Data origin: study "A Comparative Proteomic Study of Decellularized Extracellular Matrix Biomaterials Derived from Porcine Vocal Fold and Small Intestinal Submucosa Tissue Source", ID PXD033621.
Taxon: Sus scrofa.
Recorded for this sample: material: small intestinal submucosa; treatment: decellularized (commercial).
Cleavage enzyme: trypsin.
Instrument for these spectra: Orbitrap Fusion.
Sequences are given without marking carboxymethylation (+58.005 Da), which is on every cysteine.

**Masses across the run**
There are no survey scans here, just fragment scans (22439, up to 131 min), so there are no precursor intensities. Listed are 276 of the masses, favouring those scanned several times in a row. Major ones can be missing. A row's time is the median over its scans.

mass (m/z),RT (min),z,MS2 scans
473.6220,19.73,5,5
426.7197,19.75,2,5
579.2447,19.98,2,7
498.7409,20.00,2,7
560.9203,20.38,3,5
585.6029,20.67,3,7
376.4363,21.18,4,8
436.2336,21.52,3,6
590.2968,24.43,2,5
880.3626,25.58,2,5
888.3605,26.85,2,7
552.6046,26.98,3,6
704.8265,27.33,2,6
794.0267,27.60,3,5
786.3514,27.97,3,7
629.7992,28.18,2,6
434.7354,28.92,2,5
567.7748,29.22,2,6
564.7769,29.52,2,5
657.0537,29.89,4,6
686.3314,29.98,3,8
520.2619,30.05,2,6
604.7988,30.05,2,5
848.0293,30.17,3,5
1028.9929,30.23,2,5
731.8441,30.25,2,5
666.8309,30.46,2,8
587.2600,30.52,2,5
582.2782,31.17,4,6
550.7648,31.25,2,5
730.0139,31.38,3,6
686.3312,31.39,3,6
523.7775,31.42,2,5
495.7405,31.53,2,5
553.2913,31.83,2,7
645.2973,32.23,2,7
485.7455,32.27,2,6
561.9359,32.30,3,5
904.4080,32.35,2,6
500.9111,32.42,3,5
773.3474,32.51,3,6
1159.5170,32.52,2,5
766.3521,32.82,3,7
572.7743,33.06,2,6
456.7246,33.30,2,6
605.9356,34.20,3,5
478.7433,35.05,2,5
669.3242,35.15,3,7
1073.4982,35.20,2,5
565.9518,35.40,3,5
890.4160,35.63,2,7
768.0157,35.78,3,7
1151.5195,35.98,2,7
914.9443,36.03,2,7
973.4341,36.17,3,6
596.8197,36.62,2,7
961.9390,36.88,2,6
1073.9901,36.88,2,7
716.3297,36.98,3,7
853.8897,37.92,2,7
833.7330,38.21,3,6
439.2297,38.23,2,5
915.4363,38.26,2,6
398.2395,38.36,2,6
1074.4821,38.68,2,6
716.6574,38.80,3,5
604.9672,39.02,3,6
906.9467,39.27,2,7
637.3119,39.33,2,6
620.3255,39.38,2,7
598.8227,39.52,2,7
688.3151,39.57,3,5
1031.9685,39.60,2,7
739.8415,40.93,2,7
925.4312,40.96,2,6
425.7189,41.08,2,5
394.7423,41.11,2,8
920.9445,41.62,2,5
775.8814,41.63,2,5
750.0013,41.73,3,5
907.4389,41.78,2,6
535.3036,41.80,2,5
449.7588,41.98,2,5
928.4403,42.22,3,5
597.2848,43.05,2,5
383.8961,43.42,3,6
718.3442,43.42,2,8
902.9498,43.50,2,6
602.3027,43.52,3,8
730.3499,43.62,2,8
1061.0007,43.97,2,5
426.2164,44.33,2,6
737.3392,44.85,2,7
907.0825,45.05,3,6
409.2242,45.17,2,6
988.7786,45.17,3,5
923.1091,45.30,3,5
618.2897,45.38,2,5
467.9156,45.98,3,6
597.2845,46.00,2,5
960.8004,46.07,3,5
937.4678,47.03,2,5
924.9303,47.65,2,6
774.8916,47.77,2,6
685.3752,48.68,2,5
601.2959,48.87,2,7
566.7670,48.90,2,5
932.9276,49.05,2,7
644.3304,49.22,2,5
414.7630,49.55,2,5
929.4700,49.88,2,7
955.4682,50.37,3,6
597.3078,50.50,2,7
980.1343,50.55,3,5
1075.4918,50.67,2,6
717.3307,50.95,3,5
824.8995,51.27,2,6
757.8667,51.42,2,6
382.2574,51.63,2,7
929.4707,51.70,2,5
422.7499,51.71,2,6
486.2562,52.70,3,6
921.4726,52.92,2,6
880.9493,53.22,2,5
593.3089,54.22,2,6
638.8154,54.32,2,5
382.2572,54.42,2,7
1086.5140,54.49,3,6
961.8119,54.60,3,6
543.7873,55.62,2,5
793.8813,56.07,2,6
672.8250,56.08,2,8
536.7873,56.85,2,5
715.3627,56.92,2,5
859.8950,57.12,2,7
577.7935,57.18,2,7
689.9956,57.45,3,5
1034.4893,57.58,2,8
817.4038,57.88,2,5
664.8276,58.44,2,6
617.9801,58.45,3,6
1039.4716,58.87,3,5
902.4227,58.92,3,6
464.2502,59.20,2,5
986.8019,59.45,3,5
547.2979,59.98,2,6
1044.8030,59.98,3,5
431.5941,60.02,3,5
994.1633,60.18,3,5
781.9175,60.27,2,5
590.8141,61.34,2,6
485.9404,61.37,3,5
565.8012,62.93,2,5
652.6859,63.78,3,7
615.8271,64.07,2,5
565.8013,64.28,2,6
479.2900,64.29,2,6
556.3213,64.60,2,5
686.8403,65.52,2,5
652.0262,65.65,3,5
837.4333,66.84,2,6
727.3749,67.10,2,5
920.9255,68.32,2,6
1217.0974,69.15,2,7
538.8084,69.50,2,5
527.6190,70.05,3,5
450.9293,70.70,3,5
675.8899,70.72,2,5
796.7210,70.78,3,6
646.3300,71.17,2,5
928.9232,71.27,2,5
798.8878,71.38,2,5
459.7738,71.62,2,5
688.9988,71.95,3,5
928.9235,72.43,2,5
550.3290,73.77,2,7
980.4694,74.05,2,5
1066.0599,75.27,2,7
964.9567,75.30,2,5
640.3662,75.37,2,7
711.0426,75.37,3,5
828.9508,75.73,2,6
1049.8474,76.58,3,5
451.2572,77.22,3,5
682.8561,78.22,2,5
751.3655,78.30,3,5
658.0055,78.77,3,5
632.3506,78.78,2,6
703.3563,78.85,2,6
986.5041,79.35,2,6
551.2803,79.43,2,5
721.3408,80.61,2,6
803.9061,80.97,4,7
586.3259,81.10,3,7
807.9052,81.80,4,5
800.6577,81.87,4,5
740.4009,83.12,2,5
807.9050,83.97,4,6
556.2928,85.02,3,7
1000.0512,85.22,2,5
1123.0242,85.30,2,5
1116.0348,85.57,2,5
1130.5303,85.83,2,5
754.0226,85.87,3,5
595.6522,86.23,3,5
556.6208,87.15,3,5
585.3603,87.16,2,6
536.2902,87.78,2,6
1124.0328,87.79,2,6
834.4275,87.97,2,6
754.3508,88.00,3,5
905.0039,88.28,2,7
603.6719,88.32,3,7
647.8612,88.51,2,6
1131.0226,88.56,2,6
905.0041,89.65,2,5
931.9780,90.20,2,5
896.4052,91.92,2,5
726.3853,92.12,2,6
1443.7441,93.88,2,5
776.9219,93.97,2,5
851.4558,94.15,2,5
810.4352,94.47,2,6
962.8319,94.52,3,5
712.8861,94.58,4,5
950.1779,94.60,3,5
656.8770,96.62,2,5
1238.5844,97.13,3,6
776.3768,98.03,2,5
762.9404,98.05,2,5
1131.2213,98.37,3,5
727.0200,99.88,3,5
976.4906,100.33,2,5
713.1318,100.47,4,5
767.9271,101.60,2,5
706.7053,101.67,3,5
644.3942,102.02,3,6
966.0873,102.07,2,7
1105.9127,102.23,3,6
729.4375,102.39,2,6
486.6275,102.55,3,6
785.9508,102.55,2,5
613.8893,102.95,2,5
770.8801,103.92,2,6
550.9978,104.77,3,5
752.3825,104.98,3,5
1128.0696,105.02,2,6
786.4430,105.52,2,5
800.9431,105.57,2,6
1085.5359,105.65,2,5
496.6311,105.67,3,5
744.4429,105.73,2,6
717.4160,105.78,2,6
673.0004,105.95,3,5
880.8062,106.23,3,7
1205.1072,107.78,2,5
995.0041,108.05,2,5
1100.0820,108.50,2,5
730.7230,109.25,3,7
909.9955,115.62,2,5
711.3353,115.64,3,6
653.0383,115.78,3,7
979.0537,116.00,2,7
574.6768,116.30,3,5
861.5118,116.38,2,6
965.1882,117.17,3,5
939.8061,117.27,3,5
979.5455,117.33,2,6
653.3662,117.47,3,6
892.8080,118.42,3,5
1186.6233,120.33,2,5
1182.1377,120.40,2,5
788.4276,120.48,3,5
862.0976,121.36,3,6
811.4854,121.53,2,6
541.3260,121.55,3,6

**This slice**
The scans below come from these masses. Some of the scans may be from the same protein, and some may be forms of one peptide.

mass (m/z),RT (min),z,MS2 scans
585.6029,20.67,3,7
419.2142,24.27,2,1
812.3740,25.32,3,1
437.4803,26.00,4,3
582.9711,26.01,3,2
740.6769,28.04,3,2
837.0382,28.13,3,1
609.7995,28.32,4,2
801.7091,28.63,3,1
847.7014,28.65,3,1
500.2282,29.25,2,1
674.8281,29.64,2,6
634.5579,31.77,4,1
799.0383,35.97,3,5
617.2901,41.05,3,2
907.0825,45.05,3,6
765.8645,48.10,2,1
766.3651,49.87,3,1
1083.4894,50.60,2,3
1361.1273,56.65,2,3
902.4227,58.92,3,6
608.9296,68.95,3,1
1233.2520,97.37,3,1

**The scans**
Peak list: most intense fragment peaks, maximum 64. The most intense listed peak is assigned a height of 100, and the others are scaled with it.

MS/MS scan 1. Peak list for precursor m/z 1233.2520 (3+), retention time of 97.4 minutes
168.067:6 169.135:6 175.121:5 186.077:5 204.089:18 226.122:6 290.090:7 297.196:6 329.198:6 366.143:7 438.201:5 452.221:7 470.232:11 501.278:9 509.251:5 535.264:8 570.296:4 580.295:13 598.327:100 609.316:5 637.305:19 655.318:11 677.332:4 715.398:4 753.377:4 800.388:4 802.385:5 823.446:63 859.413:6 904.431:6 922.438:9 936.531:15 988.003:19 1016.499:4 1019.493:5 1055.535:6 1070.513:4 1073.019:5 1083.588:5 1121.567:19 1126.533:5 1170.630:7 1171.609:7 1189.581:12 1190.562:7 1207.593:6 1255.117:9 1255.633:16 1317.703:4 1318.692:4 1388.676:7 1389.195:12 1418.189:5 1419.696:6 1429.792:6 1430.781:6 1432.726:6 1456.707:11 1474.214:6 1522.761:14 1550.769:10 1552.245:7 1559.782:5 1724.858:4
Ion assignments:
501.278,y4
598.327,y5
823.446,y7
936.531,y8
1083.588,y9
1170.630,y10
1317.703,y11
1432.726,y12
988.003,y18++
1016.499,y19++
1073.019,y20++
1121.567,y21++
1255.117,y24++
1388.676,y27++
1550.769,y31++
655.318,b8
922.438,b11
1019.493,b12
1456.707,b17
1189.581,y23-H2O++
637.305,b8-H2O
904.431,b11-H2O
226.122,internal-PQ
438.201,internal-P(ox)GPP(ox)G
452.221,internal-PPQE
677.332,internal-PQPPQE
Candidate: TGDAGPVGPP(ox)GPP(ox)GP(ox)PGPP(ox)GPPSGGFDFSFLPQPPQEK (confidence 35%); or something unlisted (confidence 65%)
From: Collagen type I alpha 1 chain (COL1A1, A0A8D1NJM6), if the peptide is right

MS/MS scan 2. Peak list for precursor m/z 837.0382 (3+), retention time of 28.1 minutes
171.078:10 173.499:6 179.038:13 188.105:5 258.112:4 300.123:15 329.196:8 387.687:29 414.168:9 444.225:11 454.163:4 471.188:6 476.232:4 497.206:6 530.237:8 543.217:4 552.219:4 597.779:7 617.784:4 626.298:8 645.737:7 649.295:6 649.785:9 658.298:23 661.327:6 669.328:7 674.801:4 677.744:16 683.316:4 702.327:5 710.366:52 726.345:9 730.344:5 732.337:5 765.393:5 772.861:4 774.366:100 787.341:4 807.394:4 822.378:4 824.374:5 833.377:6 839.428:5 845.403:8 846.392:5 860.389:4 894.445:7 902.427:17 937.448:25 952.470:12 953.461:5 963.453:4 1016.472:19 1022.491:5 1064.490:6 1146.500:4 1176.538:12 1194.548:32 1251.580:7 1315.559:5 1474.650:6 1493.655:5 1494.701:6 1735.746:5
Ion assignments:
329.196,y3
476.232,y4
661.327,y6
774.366,y7
387.687,y7++
845.403,y8
902.427,y9
1016.472,y10
658.298,y13++
937.448,b11
1194.548,b14
597.779,b14++
1493.655,b17
1735.746,b20
710.366,y7-CH4SO
952.470,y10-CH4SO
1251.580,y13-CH4SO
626.298,y13-CH4SO++
649.295,y13-H2O++
649.785,y13-NH3++
1176.538,b14-H2O
171.078,internal-P(ox)G
258.112,internal-P(ox)GS
300.123,internal-GEP(ox)
414.168,internal-P(ox)GEN
471.188,internal-P(ox)GENG
Candidate: GDAGPAGPKGEP(ox)GSP(ox)GENGAP(ox)GQM(ox)GPR (confidence 40%); or something unlisted (confidence 60%)
From: Collagen type I alpha 1 chain (COL1A1, A0A8D1NJM6), if the peptide is right

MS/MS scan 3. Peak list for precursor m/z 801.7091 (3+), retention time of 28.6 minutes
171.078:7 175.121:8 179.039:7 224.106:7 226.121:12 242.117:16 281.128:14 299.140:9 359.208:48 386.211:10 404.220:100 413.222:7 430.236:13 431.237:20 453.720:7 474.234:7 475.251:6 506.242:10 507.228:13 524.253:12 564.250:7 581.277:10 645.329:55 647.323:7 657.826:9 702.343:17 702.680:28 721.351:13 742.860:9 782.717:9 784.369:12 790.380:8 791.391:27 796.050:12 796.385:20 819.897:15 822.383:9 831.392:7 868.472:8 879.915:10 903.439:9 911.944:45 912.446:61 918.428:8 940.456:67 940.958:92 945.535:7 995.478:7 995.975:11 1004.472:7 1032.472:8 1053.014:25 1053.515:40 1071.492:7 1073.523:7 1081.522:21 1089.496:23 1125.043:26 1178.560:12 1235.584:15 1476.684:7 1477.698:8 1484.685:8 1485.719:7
Ion assignments:
404.220,y4
475.251,y5
645.329,y7
831.392,y9
918.428,y10
1484.685,y16
742.860,y16++
791.391,y17++
819.897,y18++
911.944,y20++
940.456,y21++
1004.472,y22++
1053.014,y23++
1081.522,y24++
721.351,y24+++
1125.043,y25++
782.717,y26+++
242.117,b3
299.140,b4
524.253,b6
581.277,b7
822.383,b10
1032.472,b12
1089.496,b13
657.826,b15++
1485.719,b17
879.915,b20++
386.211,y4-H2O
903.439,y20-NH3++
995.478,y22-H2O++
995.975,y22-NH3++
224.106,b3-H2O
281.128,b4-H2O
506.242,b6-H2O
507.228,b6-NH3
564.250,b7-NH3
1071.492,b13-H2O
796.050,prec-NH3+++
171.078,internal-P(ox)G
226.121,internal-PQ
796.385,prec-NH3+++ isotope
912.446,y20++ isotope
940.958,y21++ isotope
1053.515,y23++ isotope
Candidate: GPSGPQGPSGPP(ox)GPKGNSGEP(ox)GAP(ox)GSK (confidence 70%); or something unlisted (confidence 30%)
From: Collagen type I alpha 1 chain (COL1A1, A0A8D1NJM6), if the peptide is right

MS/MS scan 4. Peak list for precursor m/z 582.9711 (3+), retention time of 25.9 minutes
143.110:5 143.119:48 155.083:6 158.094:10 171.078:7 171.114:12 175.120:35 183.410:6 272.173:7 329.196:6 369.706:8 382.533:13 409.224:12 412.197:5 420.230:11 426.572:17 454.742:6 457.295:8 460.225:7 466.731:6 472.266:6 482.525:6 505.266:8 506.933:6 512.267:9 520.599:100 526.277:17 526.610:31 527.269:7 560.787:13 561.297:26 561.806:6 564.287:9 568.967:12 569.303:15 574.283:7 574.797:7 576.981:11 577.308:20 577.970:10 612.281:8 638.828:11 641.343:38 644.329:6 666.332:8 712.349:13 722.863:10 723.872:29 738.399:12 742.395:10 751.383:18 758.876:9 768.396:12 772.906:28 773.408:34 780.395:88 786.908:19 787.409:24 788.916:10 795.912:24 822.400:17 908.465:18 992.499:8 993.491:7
Ion assignments:
175.120,y1
641.343,y7
738.399,y8
908.465,y10
561.297,y12++
526.277,y16+++
171.114,b2
420.230,b8++
505.266,b10++
638.828,b13++
751.383,b16++
786.908,b17++
158.094,y1-NH3
723.872,y15-NH3++
780.395,y16-NH3++
992.499,b10-NH3
143.119,a2
155.083,internal-GP
171.078,internal-P(ox)G
526.610,y16+++ isotope
787.409,b17++ isotope
Candidate: GLP(ox)GERGRP(ox)GPP(ox)GPAGAR (confidence 70%); or something unlisted (confidence 30%)
From: Collagen type I alpha 1 chain (COL1A1, A0A8D1NJM6), if the peptide is right

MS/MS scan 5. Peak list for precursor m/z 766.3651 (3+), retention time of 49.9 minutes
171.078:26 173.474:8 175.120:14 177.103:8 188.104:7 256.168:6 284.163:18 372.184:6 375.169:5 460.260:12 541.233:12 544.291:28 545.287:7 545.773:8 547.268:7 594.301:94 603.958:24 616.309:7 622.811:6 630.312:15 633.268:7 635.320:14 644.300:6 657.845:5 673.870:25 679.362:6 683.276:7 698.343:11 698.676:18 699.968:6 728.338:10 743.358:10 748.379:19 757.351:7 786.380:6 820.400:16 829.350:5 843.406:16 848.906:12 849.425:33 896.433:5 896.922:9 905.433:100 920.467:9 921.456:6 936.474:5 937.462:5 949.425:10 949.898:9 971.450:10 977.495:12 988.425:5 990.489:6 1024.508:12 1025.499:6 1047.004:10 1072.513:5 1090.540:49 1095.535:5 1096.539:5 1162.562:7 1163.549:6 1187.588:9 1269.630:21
Ion assignments:
175.120,y1
786.380,y8
843.406,y9
971.450,y10
1269.630,y13
635.320,y13++
820.400,y17++
848.906,y18++
905.433,y19++
990.489,y21++
1047.004,y22++
698.343,y22+++
375.169,b4
896.433,y19-H2O++
896.922,y19-NH3++
177.103,a2
284.163,internal-P(ox)GL
541.233,internal-P(ox)GPSGE
698.676,y22+++ isotope
Candidate: GFP(ox)GLP(ox)GPSGEP(ox)GKQGPSGPSGER (confidence 75%); or something unlisted (confidence 25%)
From: Collagen type I alpha 1 chain (COL1A1, A0A8D1NJM6), if the peptide is right

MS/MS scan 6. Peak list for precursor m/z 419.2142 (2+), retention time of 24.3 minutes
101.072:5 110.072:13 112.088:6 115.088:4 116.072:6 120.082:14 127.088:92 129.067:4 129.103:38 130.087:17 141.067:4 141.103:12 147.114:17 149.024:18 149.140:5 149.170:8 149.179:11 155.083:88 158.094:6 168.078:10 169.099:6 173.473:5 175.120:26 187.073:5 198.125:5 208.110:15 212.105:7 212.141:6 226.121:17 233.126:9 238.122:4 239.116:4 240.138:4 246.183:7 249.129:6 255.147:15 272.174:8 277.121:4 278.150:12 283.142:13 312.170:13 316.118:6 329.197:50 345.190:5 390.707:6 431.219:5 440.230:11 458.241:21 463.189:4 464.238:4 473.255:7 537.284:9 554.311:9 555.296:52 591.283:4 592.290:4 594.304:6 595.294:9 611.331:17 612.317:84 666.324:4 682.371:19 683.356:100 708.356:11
Ion assignments:
175.120,y1
272.174,y2
329.197,y3
458.241,y4
555.296,y5
278.150,y5++
612.317,y6
683.356,y7
390.707,y8++
155.083,b2
226.121,b3
283.142,b4
158.094,y1-NH3
255.147,y2-NH3
312.170,y3-NH3
440.230,y4-H2O
537.284,y5-H2O
594.304,y6-H2O
595.294,y6-NH3
666.324,y7-NH3
208.110,b3-H2O
127.088,a2
198.125,a3
101.072,internal-AG-CO
129.067,internal-AG
141.103,internal-PA-CO
169.099,internal-PA
187.073,internal-EG
112.088,R-NH3 immonium
Candidate: GPAGPEGPR (confidence 70%); or GPAGEPGPR (confidence 5%); or something unlisted (confidence 25%)

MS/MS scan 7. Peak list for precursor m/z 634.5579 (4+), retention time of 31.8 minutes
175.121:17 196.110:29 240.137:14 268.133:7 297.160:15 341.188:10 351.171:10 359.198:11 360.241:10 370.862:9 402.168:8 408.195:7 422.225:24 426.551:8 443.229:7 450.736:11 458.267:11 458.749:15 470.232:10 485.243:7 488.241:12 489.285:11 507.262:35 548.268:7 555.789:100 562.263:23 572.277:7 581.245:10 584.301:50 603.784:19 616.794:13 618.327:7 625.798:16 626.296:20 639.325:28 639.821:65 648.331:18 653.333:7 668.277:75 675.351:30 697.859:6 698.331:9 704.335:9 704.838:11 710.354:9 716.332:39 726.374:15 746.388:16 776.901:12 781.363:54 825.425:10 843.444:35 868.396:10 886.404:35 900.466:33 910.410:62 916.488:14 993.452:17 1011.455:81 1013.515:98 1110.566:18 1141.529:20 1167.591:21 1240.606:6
Ion assignments:
175.121,y1
360.241,y3
489.285,y4
618.327,y5
675.351,y6
746.388,y7
843.444,y8
422.225,y8++
900.466,y9
450.736,y9++
1013.515,y10
507.262,y10++
1110.566,y11
555.789,y11++
370.862,y11+++
1167.591,y12
584.301,y12++
648.331,y13++
697.859,y14++
726.374,y15++
776.901,y16++
825.425,y17++
402.168,b5
716.332,b8
886.404,b10
1141.529,b13
1240.606,b14
639.325,y13-H2O++
639.821,y13-NH3++
868.396,b10-H2O
562.263,b13-H2O++
704.335,b16-H2O++
268.133,internal-P(ox)GP
704.838,b16-H2O++ isotope
Candidate: GDTGAKGEP(ox)GPTGVQGPP(ox)GPAGEEGKR (confidence 75%); or something unlisted (confidence 25%)
From: Collagen type I alpha 1 chain (COL1A1, A0A8D1NJM6), if the peptide is right

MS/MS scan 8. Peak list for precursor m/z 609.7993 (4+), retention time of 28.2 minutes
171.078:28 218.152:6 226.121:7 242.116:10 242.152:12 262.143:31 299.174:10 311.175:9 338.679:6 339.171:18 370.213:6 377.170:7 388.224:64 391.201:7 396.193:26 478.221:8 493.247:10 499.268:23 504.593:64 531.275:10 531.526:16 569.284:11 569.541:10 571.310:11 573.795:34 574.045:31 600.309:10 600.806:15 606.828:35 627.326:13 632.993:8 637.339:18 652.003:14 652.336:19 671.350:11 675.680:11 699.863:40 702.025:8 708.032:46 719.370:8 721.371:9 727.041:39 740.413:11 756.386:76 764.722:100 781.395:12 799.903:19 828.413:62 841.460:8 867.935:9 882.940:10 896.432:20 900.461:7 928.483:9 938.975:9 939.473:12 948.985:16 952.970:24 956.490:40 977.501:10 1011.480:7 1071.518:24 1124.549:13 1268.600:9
Ion assignments:
218.152,y2
388.224,y4
928.483,y10
571.310,y12++
606.828,y13++
671.350,y14++
699.863,y15++
756.386,y16++
504.593,y16+++
799.903,y17++
828.413,y18++
948.985,y20++
632.993,y20+++
977.501,y21++
652.003,y21+++
675.680,y22+++
708.032,y23+++
727.041,y24+++
764.722,y25+++
573.795,y25++++
781.395,b9
391.201,b9++
370.213,y4-H2O
171.078,internal-P(ox)G
226.121,internal-GPA
242.116,internal-AGP(ox)
242.152,internal-P(ox)K
299.174,internal-GP(ox)K
339.171,internal-P(ox)GPA
396.193,internal-P(ox)GPAG
574.045,y25++++ isotope
652.336,y21+++ isotope
Candidate: GSP(ox)GPAGP(ox)KGSP(ox)GEAGRP(ox)GEAGLP(ox)GAK (confidence 50%); or GSPGP(ox)AGP(ox)KGSP(ox)GEAGRP(ox)GEAGLP(ox)GAK (confidence 5%); or something unlisted (confidence 45%)
From: Collagen type I alpha 1 chain (COL1A1, A0A8D1NJM6), if the peptide is right

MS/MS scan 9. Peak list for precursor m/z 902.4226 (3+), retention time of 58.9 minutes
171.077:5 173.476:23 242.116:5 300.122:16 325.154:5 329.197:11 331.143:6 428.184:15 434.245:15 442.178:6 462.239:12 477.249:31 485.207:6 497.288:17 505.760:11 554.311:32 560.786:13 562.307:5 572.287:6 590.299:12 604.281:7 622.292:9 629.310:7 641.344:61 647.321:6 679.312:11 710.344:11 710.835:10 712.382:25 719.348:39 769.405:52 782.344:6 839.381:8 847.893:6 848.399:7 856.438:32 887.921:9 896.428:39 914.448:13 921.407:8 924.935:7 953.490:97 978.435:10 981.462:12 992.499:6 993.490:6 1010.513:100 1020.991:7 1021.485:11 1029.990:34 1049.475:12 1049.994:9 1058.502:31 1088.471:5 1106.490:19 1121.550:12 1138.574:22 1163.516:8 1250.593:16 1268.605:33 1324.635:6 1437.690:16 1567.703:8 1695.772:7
Ion assignments:
329.197,y3
497.288,y5
554.311,y6
641.344,y7
712.382,y8
769.405,y9
856.438,y10
953.490,y11
477.249,y11++
1010.513,y12
505.760,y12++
1138.574,y13
1324.635,y15
1437.690,y16
719.348,y16++
847.893,y19++
896.428,y20++
924.935,y21++
981.462,y22++
1029.990,y23++
1058.502,y24++
462.239,b5
590.299,b6
647.321,b7
914.448,b10
1268.605,b14
1695.772,b18
992.499,y12-H2O
1121.550,y13-NH3
560.786,y13-H2O++
710.344,y16-H2O++
710.835,y16-NH3++
839.381,y19-NH3++
887.921,y20-NH3++
1020.991,y23-H2O++
1021.485,y23-NH3++
1049.994,y24-NH3++
331.143,b4-H2O
572.287,b6-H2O
629.310,b7-H2O
993.490,b11-H2O
1250.593,b14-H2O
434.245,a5
562.307,a6
171.077,internal-P(ox)G
242.116,internal-GPS
300.122,internal-P(ox)GE
325.154,internal-GPP(ox)G
428.184,internal-P(ox)GEQ
485.207,internal-P(ox)GEQG
848.399,y19++ isotope
Candidate: GFSGLQGPP(ox)GPP(ox)GSP(ox)GEQGPSGASGPAGPR (confidence 75%); or something unlisted (confidence 25%)
From: Collagen type I alpha 1 chain (COL1A1, A0A8D1NJM6), if the peptide is right

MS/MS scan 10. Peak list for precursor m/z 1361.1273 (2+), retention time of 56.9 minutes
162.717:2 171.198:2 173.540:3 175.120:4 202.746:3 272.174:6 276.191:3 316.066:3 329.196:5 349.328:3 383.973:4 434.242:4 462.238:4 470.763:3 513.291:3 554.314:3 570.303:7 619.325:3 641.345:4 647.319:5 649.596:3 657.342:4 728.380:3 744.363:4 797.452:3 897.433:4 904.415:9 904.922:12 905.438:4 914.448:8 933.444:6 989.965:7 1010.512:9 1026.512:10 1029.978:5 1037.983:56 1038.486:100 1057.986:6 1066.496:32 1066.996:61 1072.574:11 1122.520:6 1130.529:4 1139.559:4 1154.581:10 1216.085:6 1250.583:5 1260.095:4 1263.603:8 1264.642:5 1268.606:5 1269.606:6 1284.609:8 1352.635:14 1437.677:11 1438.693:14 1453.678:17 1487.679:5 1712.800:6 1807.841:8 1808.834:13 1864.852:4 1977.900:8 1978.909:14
Ion assignments:
175.120,y1
272.174,y2
329.196,y3
513.291,y5
570.303,y6
657.342,y7
728.380,y8
1026.512,y12
1154.581,y13
1453.678,y16
1807.841,y20
904.415,y20++
1864.852,y21
1977.900,y22
1037.983,y23++
1066.496,y24++
1130.529,y25++
462.238,b5
647.319,b7
744.363,b8
914.448,b10
1268.606,b14
1438.693,b16
1057.986,y24-NH3++
897.433,b10-NH3
1250.583,b14-H2O
434.242,a5
619.325,a7
1352.635,prec-NH3++
904.922,y20++ isotope
1038.486,y23++ isotope
1066.996,y24++ isotope
1269.606,b14 isotope
1808.834,y20 isotope
1978.909,y22 isotope
Candidate: GFSGLQGPP(ox)GPP(ox)GSP(ox)GEQGPSGASGP(ox)AGPR (confidence 35%); or something unlisted (confidence 65%)
From: Collagen type I alpha 1 chain (COL1A1, A0A8D1NJM6), if the peptide is right

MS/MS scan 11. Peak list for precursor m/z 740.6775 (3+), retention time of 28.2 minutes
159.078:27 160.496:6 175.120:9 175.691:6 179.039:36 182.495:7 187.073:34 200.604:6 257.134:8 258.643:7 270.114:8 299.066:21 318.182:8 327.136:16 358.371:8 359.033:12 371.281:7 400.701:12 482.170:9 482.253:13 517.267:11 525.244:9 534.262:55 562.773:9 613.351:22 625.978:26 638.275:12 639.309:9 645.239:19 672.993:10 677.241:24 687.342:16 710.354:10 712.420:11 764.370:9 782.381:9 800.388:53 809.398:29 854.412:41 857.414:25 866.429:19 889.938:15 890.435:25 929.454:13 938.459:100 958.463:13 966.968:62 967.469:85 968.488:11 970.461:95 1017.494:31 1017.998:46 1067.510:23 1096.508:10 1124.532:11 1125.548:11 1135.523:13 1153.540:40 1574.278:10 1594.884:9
Ion assignments:
517.267,y5
687.342,y7
800.388,y8
400.701,y8++
857.414,y9
970.461,y10
1067.510,y11
534.262,y11++
1124.532,y12
562.773,y12++
854.412,y18++
889.938,y19++
938.459,y20++
966.968,y21++
1017.494,y22++
187.073,b2
1096.508,b12
1153.540,b13
782.381,y8-H2O
929.454,y20-H2O++
958.463,y21-NH3++
270.114,b3-H2O
327.136,b4-H2O
1135.523,b13-H2O
159.078,a2
1125.548,a13
890.435,y19++ isotope
967.469,y21++ isotope
1017.998,y22++ isotope
Candidate: GETGPAGRP(ox)GEAGPP(ox)GP(ox)P(ox)GP(ox)AGEK (confidence 35%); or something unlisted (confidence 65%)
From: Collagen type I alpha 1 chain (COL1A1, A0A8D1NJM6), if the peptide is right

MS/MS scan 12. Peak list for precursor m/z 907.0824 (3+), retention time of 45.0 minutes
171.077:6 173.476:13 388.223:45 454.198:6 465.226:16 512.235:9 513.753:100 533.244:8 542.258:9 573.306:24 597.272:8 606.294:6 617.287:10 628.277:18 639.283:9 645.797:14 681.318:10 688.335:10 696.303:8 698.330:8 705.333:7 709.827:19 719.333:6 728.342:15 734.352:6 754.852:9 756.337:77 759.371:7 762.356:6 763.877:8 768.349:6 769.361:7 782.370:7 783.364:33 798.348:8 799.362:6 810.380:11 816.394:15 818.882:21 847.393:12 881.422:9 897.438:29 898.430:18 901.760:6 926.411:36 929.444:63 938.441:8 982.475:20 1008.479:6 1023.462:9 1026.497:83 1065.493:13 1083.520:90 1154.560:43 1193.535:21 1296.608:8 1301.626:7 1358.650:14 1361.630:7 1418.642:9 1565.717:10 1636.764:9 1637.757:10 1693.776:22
Ion assignments:
388.223,y4
573.306,y6
688.335,y7
759.371,y8
816.394,y9
929.444,y10
465.226,y10++
1026.497,y11
513.753,y11++
1083.520,y12
542.258,y12++
1154.560,y13
1301.626,y14
1358.650,y15
763.877,y17++
897.438,y20++
982.475,y22++
756.337,b8
926.411,b10
1023.462,b11
512.235,b11++
1193.535,b13
597.272,b13++
645.797,b14++
1361.630,b15
681.318,b15++
1418.642,b16
709.827,b16++
1565.717,b17
783.364,b17++
1636.764,b18
818.882,b18++
1693.776,b19
847.393,b19++
799.362,y9-NH3
1008.479,y11-H2O
728.342,a8
171.077,internal-P(ox)G
454.198,internal-PP(ox)GAD
628.277,internal-P(ox)GDRGE
1637.757,b18 isotope
Candidate: GAP(ox)GDRGEP(ox)GPP(ox)GPAGFAGPP(ox)GADGQP(ox)GAK (confidence 65%); or something unlisted (confidence 35%)
From: Collagen type I alpha 1 chain (COL1A1, A0A8D1NJM6), if the peptide is right

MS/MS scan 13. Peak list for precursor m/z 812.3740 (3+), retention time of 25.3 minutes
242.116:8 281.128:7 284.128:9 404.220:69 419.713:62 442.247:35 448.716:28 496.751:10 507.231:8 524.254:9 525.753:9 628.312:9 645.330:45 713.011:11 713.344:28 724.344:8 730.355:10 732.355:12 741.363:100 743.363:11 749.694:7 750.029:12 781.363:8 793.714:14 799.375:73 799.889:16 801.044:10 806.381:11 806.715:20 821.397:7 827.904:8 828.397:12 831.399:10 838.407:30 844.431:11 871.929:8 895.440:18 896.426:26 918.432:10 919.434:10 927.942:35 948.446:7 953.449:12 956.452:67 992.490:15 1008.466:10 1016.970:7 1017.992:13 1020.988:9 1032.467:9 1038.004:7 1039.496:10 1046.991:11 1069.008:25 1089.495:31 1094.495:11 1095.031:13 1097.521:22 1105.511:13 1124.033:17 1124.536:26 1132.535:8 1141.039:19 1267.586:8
Ion assignments:
404.220,y4
645.330,y7
831.399,y9
918.432,y10
1032.467,y11
1089.495,y12
827.904,y18++
927.942,y20++
956.452,y21++
1069.008,y23++
1097.521,y24++
1141.039,y25++
242.116,b3
524.254,b6
781.363,b9
1105.511,b13
919.434,y20-NH3++
1132.535,y25-NH3++
281.128,b4-H2O
507.231,b6-NH3
806.381,prec-H2O+++
806.715,prec-NH3+++
284.128,internal-P(ox)GP(ox)
Candidate: GPSGPQGP(ox)SGPP(ox)GP(ox)KGNSGEP(ox)GAP(ox)GSK (confidence 45%); or GPSGPQGP(ox)SGP(ox)P(ox)GPKGNSGEP(ox)GAP(ox)GSK (confidence 25%); or something unlisted (confidence 30%)
From: Collagen type I alpha 1 chain (COL1A1, A0A8D1NJM6), if the peptide is right

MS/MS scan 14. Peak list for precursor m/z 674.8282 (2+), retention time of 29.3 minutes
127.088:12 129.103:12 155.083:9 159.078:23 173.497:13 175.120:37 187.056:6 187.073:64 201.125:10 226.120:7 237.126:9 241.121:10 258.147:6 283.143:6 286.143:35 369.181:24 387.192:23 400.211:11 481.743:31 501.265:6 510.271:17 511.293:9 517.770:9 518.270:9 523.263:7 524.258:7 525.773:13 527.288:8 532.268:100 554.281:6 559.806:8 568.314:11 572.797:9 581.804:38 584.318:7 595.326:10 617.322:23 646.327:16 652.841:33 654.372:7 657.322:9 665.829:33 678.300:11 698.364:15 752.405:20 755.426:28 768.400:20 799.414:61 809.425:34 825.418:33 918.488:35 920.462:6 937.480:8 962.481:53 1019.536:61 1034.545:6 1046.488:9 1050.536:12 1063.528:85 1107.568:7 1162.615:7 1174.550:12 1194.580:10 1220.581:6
Ion assignments:
511.293,y5
568.314,y6
752.405,y8
809.425,y9
937.480,y10
1050.536,y11
525.773,y11++
1107.568,y12
554.281,y12++
1194.580,y13
646.327,y14++
155.083,b2
129.103,y1-H2O
920.462,y10-NH3
127.088,a2
665.829,prec-H2O++
Candidate: GPSGP(ox)QGPSGPP(ox)GPK (confidence 65%); or something unlisted (confidence 35%)
From: Collagen type I alpha 1 chain (COL1A1, A0A8D1NJM6), if the peptide is right

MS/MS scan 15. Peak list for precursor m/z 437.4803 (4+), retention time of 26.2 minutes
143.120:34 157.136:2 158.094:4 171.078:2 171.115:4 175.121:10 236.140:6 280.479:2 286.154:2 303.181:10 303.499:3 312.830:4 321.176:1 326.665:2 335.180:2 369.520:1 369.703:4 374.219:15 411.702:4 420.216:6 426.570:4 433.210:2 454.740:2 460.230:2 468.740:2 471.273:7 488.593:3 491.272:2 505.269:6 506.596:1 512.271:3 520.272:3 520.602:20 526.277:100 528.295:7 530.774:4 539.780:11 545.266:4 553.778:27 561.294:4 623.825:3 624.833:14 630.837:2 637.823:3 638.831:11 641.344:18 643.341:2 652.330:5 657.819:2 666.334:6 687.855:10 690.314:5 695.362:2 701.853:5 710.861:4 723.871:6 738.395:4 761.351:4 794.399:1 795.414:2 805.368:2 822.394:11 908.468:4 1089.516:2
Ion assignments:
175.121,y1
303.181,y3
374.219,y4
471.273,y5
236.140,y5++
528.295,y6
641.344,y7
321.176,y7++
738.395,y8
369.703,y8++
795.414,y9
908.468,y10
454.740,y10++
426.570,y13+++
488.593,y15+++
526.277,y16+++
171.115,b2
505.269,b10++
638.831,b13++
158.094,y1-NH3
286.154,y3-NH3
630.837,y13-NH3++
695.362,y14-NH3++
723.871,y15-NH3++
666.334,b7-NH3
143.120,a2
171.078,internal-P(ox)G
Candidate: GLP(ox)GERGRP(ox)GPP(ox)GPAGAR (confidence 85%); or something unlisted (confidence 15%)
From: Collagen type I alpha 1 chain (COL1A1, A0A8D1NJM6)

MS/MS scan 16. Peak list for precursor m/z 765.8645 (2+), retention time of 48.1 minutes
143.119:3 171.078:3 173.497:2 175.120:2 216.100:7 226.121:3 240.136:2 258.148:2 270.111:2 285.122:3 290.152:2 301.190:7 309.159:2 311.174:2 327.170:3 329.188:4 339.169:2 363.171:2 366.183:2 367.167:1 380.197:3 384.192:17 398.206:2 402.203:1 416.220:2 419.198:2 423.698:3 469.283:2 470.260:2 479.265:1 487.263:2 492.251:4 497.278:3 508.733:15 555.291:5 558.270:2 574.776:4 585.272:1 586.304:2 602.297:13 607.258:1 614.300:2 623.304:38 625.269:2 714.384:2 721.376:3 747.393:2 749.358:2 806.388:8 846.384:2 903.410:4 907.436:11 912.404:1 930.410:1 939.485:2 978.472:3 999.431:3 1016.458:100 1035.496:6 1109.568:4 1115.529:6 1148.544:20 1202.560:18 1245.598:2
Ion assignments:
175.120,y1
602.297,y6
846.384,y8
423.698,y8++
903.410,y9
1016.458,y10
508.733,y10++
1115.529,y11
558.270,y11++
1202.560,y12
216.100,b3
329.188,b4
416.220,b5
585.272,y6-NH3
999.431,y10-NH3
311.174,b4-H2O
398.206,b5-H2O
497.278,b6-H2O
301.190,a4
171.078,internal-P(ox)G
240.136,internal-GIS-H2O
258.148,internal-GIS
Candidate: SAGISVP(ox)GPM(ox)GP(ox)SGP(ox)R (confidence 40%); or SAGISVP(ox)GP(ox)MGP(ox)SGP(ox)R (confidence 20%); or SAGISVP(ox)GP(ox)M(ox)GPSGP(ox)R (confidence 5%); or something unlisted (confidence 35%)
From: Collagen type I alpha 1 chain (COL1A1, A0A8D1NJM6), if the peptide is right

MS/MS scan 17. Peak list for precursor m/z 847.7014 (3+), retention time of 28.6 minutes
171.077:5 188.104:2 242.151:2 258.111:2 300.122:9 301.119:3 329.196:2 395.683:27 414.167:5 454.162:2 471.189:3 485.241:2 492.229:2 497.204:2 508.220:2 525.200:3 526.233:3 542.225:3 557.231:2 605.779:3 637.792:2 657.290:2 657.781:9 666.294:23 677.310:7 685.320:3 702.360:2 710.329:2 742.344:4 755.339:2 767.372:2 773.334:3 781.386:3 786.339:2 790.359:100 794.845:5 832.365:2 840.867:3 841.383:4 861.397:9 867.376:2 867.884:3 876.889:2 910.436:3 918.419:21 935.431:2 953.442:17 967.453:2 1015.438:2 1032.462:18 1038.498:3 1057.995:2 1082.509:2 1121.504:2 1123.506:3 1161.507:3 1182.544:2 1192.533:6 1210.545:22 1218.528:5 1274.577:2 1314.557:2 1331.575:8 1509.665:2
Ion assignments:
492.229,y4
677.310,y6
790.359,y7
395.683,y7++
861.397,y8
918.419,y9
1032.462,y10
1161.507,y11
1218.528,y12
1331.575,y13
666.294,y13++
794.845,y16++
301.119,b4
414.167,b5
542.225,b7
767.372,b9
953.442,b11
1123.506,b13
1210.545,b14
605.779,b14++
1509.665,b17
755.339,b17++
840.867,b19++
773.334,y7-NH3
1015.438,y10-NH3
508.220,y10-NH3++
1314.557,y13-NH3
657.290,y13-H2O++
657.781,y13-NH3++
786.339,y16-NH3++
935.431,b11-H2O
1192.533,b14-H2O
867.376,b20-H2O++
1182.544,a14
171.077,internal-GP(ox)
258.111,internal-P(ox)GS
300.122,internal-GEP(ox)
471.189,internal-P(ox)GENG
867.884,b20-H2O++ isotope
Candidate: GDAGP(ox)AGPKGEP(ox)GSP(ox)GENGAP(ox)GQM(ox)GP(ox)R (confidence 55%); or GDAGPAGP(ox)KGEP(ox)GSP(ox)GENGAP(ox)GQM(ox)GP(ox)R (confidence 15%); or something unlisted (confidence 30%)
From: Collagen type I alpha 1 chain (COL1A1, A0A8D1NJM6), if the peptide is right

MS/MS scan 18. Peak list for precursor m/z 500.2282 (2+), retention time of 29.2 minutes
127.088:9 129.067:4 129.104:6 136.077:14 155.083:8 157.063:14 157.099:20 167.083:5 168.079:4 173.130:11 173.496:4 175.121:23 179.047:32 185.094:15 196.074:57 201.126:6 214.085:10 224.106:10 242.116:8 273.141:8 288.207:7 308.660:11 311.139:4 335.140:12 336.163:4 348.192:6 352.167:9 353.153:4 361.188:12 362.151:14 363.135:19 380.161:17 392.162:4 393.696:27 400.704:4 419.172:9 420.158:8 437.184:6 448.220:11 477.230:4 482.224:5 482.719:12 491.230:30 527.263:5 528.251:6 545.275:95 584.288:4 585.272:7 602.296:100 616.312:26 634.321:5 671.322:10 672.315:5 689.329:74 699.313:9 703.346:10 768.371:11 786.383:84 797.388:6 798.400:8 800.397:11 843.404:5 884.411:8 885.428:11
Ion assignments:
175.121,y1
361.188,y3
448.220,y4
545.275,y5
273.141,y5++
602.296,y6
689.329,y7
786.383,y8
393.696,y8++
843.404,y9
157.063,b1
214.085,b2
311.139,b3
527.263,y5-H2O
528.251,y5-NH3
584.288,y6-H2O
585.272,y6-NH3
671.322,y7-H2O
336.163,y7-H2O++
768.371,y8-H2O
196.074,b2-H2O
380.161,b4-H2O
437.184,b5-H2O
129.067,a1
491.230,prec-H2O++
127.088,internal-GP-CO
155.083,internal-GP
157.099,internal-PS-CO
167.083,internal-PS-H2O
185.094,internal-PS
224.106,internal-GPS-H2O
242.116,internal-GPS
Candidate: (fo)-QGPSGPSGER (confidence 90%)
From: Collagen type I alpha 1 chain (COL1A1, A0A8D1NJM6)

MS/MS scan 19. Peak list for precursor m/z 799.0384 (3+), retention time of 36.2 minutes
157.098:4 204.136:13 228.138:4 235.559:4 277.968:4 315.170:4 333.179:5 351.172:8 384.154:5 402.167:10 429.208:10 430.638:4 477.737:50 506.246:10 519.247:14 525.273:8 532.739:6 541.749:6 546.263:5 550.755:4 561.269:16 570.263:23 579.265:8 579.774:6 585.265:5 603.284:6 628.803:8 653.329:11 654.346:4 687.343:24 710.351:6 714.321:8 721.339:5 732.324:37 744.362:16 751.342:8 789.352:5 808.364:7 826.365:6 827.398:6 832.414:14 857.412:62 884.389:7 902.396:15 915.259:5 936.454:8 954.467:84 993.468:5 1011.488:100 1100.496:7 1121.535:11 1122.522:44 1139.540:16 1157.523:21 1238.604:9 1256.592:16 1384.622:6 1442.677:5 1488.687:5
Ion assignments: no assignments
Candidate: no reliable match

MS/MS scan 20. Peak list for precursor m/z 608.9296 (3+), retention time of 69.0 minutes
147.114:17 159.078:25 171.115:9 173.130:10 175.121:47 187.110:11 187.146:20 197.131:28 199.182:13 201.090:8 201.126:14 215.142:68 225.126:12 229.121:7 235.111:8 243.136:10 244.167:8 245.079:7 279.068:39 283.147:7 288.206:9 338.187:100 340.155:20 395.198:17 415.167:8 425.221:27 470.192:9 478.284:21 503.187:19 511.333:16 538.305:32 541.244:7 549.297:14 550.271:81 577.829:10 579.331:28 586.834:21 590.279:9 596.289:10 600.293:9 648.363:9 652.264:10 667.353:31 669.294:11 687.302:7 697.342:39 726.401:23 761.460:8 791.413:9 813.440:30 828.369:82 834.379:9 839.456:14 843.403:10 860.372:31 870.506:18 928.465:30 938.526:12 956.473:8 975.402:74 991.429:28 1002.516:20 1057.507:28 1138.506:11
Ion assignments:
175.121,y1
338.187,y2
425.221,y3
538.305,y4
667.353,y5
828.369,y6
991.429,y7
1138.506,y8
669.294,y10++
245.079,b2
687.302,b6
834.379,b7
470.192,b4-H2O
Candidate: EDKDAQFYCELSYR (confidence 99%)
From: Cell surface glycoprotein MUC18 (MCAM, A0A8D0R2S8)

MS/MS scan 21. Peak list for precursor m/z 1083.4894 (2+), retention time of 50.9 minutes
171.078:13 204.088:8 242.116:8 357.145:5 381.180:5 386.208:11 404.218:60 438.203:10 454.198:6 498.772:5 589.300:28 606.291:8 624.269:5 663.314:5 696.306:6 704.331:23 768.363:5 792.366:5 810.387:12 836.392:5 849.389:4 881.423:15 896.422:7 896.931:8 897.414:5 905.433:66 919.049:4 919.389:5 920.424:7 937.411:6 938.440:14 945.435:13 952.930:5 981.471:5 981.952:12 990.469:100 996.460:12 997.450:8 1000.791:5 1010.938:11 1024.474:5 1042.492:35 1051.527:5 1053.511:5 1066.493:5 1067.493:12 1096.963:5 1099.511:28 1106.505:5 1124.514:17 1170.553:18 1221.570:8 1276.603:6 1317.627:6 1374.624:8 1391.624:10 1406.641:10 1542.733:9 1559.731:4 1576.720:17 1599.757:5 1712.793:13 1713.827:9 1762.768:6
Ion assignments:
1042.492,y11
1099.511,y12
1170.553,y13
1317.627,y14
1542.733,y17
1599.757,y18
1712.793,y19
905.433,y20++
990.469,y22++
357.145,b4
454.198,b5
624.269,b7
792.366,b9
849.389,b10
996.460,b11
1067.493,b12
1124.514,b13
1024.474,y11-H2O
896.422,y20-H2O++
981.471,y22-H2O++
981.952,y22-NH3++
1106.505,b13-H2O
171.078,internal-P(ox)G
242.116,internal-QP(ox)
381.180,internal-P(ox)GPP(ox)
438.203,internal-P(ox)GPP(ox)G
896.931,y20-H2O++ isotope
Candidate: GEP(ox)GPP(ox)GPAGFAGP(ox)P(ox)GADGQP(ox)GAK (confidence 40%); or something unlisted (confidence 60%)
From: Collagen type I alpha 1 chain (COL1A1, A0A8D1NJM6), if the peptide is right

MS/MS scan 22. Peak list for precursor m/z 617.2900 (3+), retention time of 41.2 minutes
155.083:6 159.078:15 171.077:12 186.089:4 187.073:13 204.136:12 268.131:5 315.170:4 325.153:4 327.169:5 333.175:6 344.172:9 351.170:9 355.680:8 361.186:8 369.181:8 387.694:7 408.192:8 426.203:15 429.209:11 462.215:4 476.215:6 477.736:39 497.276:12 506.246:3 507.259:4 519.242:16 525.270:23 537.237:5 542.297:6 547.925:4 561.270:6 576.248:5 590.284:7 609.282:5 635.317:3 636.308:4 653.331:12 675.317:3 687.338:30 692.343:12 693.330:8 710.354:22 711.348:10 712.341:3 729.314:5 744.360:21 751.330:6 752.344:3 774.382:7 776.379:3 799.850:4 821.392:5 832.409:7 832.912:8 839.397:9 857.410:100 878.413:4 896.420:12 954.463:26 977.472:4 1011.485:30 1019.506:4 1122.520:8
Ion assignments:
204.136,y2
519.242,y5
590.284,y6
687.338,y7
344.172,y7++
744.360,y8
857.410,y9
429.209,y9++
954.463,y10
477.736,y10++
1011.485,y11
506.246,y11++
832.409,y18++
187.073,b2
839.397,b9
896.420,b10
315.170,y3-H2O
1122.520,y12-NH3
561.270,y12-H2O++
537.237,b6-H2O
693.330,b8-H2O
821.392,b9-H2O
878.413,b10-H2O
159.078,a2
155.083,internal-GP
171.077,internal-P(ox)G
186.089,internal-QG
268.131,internal-P(ox)GP
325.153,internal-GPP(ox)G
369.181,internal-P(ox)GPT
426.203,internal-P(ox)GPTG
525.270,internal-P(ox)GPTGV
832.912,y18++ isotope
Candidate: GEP(ox)GPTGVQGPP(ox)GPAGEEGK (confidence 70%); or GEPGP(ox)TGVQGPP(ox)GPAGEEGK (confidence 5%); or something unlisted (confidence 25%)
From: Collagen type I alpha 1 chain (COL1A1, A0A8D1NJM6), if the peptide is right

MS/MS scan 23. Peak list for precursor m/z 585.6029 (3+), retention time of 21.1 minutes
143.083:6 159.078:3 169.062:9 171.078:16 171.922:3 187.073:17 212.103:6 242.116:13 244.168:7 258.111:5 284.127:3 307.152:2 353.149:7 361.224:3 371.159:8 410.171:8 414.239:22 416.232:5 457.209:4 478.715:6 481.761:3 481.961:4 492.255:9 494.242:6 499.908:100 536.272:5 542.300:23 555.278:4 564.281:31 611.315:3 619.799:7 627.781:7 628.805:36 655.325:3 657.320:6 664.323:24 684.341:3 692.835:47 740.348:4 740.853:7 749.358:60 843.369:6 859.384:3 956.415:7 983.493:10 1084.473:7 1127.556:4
Ion assignments:
244.168,y2
414.239,y4
542.300,y6
983.493,y10
492.255,y10++
1127.556,y12
564.281,y12++
628.805,y13++
664.323,y14++
692.835,y15++
749.358,y16++
499.908,y16+++
187.073,b2
258.111,b3
371.159,b4
555.278,y12-H2O++
619.799,y13-H2O++
740.348,y16-H2O++
169.062,b2-H2O
353.149,b4-H2O
410.171,b5-H2O
159.078,a2
143.083,internal-P(ox)G-CO
171.078,internal-P(ox)G
242.116,internal-GAP(ox)
Candidate: EGAP(ox)GAEGSP(ox)GRDGAP(ox)GPK (confidence 75%); or something unlisted (confidence 25%)
From: Collagen type I alpha 1 chain (COL1A1, A0A8D1NJM6), if the peptide is right

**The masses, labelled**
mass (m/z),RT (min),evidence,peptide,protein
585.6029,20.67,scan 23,EGAP(ox)GAEGSP(ox)GRDGAP(ox)GPK (uncertain),"COL1A1, if the peptide is right"
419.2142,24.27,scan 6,GPAGPEGPR (uncertain),-
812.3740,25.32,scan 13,GPSGPQGP(ox)SGPP(ox)GP(ox)KGNSGEP(ox)GAP(ox)GSK (only a guess),"COL1A1, if the peptide is right"
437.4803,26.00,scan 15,GLP(ox)GERGRP(ox)GPP(ox)GPAGAR,COL1A1
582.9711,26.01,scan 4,GLP(ox)GERGRP(ox)GPP(ox)GPAGAR (uncertain),"COL1A1, if the peptide is right"
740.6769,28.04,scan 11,GETGPAGRP(ox)GEAGPP(ox)GP(ox)P(ox)GP(ox)AGEK (only a guess),"COL1A1, if the peptide is right"
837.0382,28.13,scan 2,GDAGPAGPKGEP(ox)GSP(ox)GENGAP(ox)GQM(ox)GPR (only a guess),"COL1A1, if the peptide is right"
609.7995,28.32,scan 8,GSP(ox)GPAGP(ox)KGSP(ox)GEAGRP(ox)GEAGLP(ox)GAK (uncertain),"COL1A1, if the peptide is right"
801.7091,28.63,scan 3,GPSGPQGPSGPP(ox)GPKGNSGEP(ox)GAP(ox)GSK (uncertain),"COL1A1, if the peptide is right"
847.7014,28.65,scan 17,GDAGP(ox)AGPKGEP(ox)GSP(ox)GENGAP(ox)GQM(ox)GP(ox)R (uncertain),"COL1A1, if the peptide is right"
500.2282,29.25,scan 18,(fo)-QGPSGPSGER,COL1A1
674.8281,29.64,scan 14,GPSGP(ox)QGPSGPP(ox)GPK (uncertain),"COL1A1, if the peptide is right"
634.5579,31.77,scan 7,GDTGAKGEP(ox)GPTGVQGPP(ox)GPAGEEGKR (uncertain),"COL1A1, if the peptide is right"
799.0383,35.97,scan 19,unlabelled,-
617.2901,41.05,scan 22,GEP(ox)GPTGVQGPP(ox)GPAGEEGK (uncertain),"COL1A1, if the peptide is right"
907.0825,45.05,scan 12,GAP(ox)GDRGEP(ox)GPP(ox)GPAGFAGPP(ox)GADGQP(ox)GAK (uncertain),"COL1A1, if the peptide is right"
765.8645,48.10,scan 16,SAGISVP(ox)GPM(ox)GP(ox)SGP(ox)R (only a guess),"COL1A1, if the peptide is right"
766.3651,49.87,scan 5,GFP(ox)GLP(ox)GPSGEP(ox)GKQGPSGPSGER (uncertain),"COL1A1, if the peptide is right"
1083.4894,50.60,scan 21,GEP(ox)GPP(ox)GPAGFAGP(ox)P(ox)GADGQP(ox)GAK (only a guess),"COL1A1, if the peptide is right"
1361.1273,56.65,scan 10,GFSGLQGPP(ox)GPP(ox)GSP(ox)GEQGPSGASGP(ox)AGPR (only a guess),"COL1A1, if the peptide is right"
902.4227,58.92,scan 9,GFSGLQGPP(ox)GPP(ox)GSP(ox)GEQGPSGASGPAGPR (uncertain),"COL1A1, if the peptide is right"
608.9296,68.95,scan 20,EDKDAQFYCELSYR,MCAM
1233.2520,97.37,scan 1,TGDAGPVGPP(ox)GPP(ox)GP(ox)PGPP(ox)GPPSGGFDFSFLPQPPQEK (only a guess),"COL1A1, if the peptide is right"

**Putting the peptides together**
- Scans 15 and 18: 2 peptides of Collagen type I alpha 1 chain (COL1A1, A0A8D1NJM6). These scans cover residues 307-324 and 987-996 of its 1486 residues. Scans 1, 2, 3, 4, 5, 7, 8, 9, 10, 11, 12, 13, 14, 16, 17, 21, 22 and 23 may belong here too.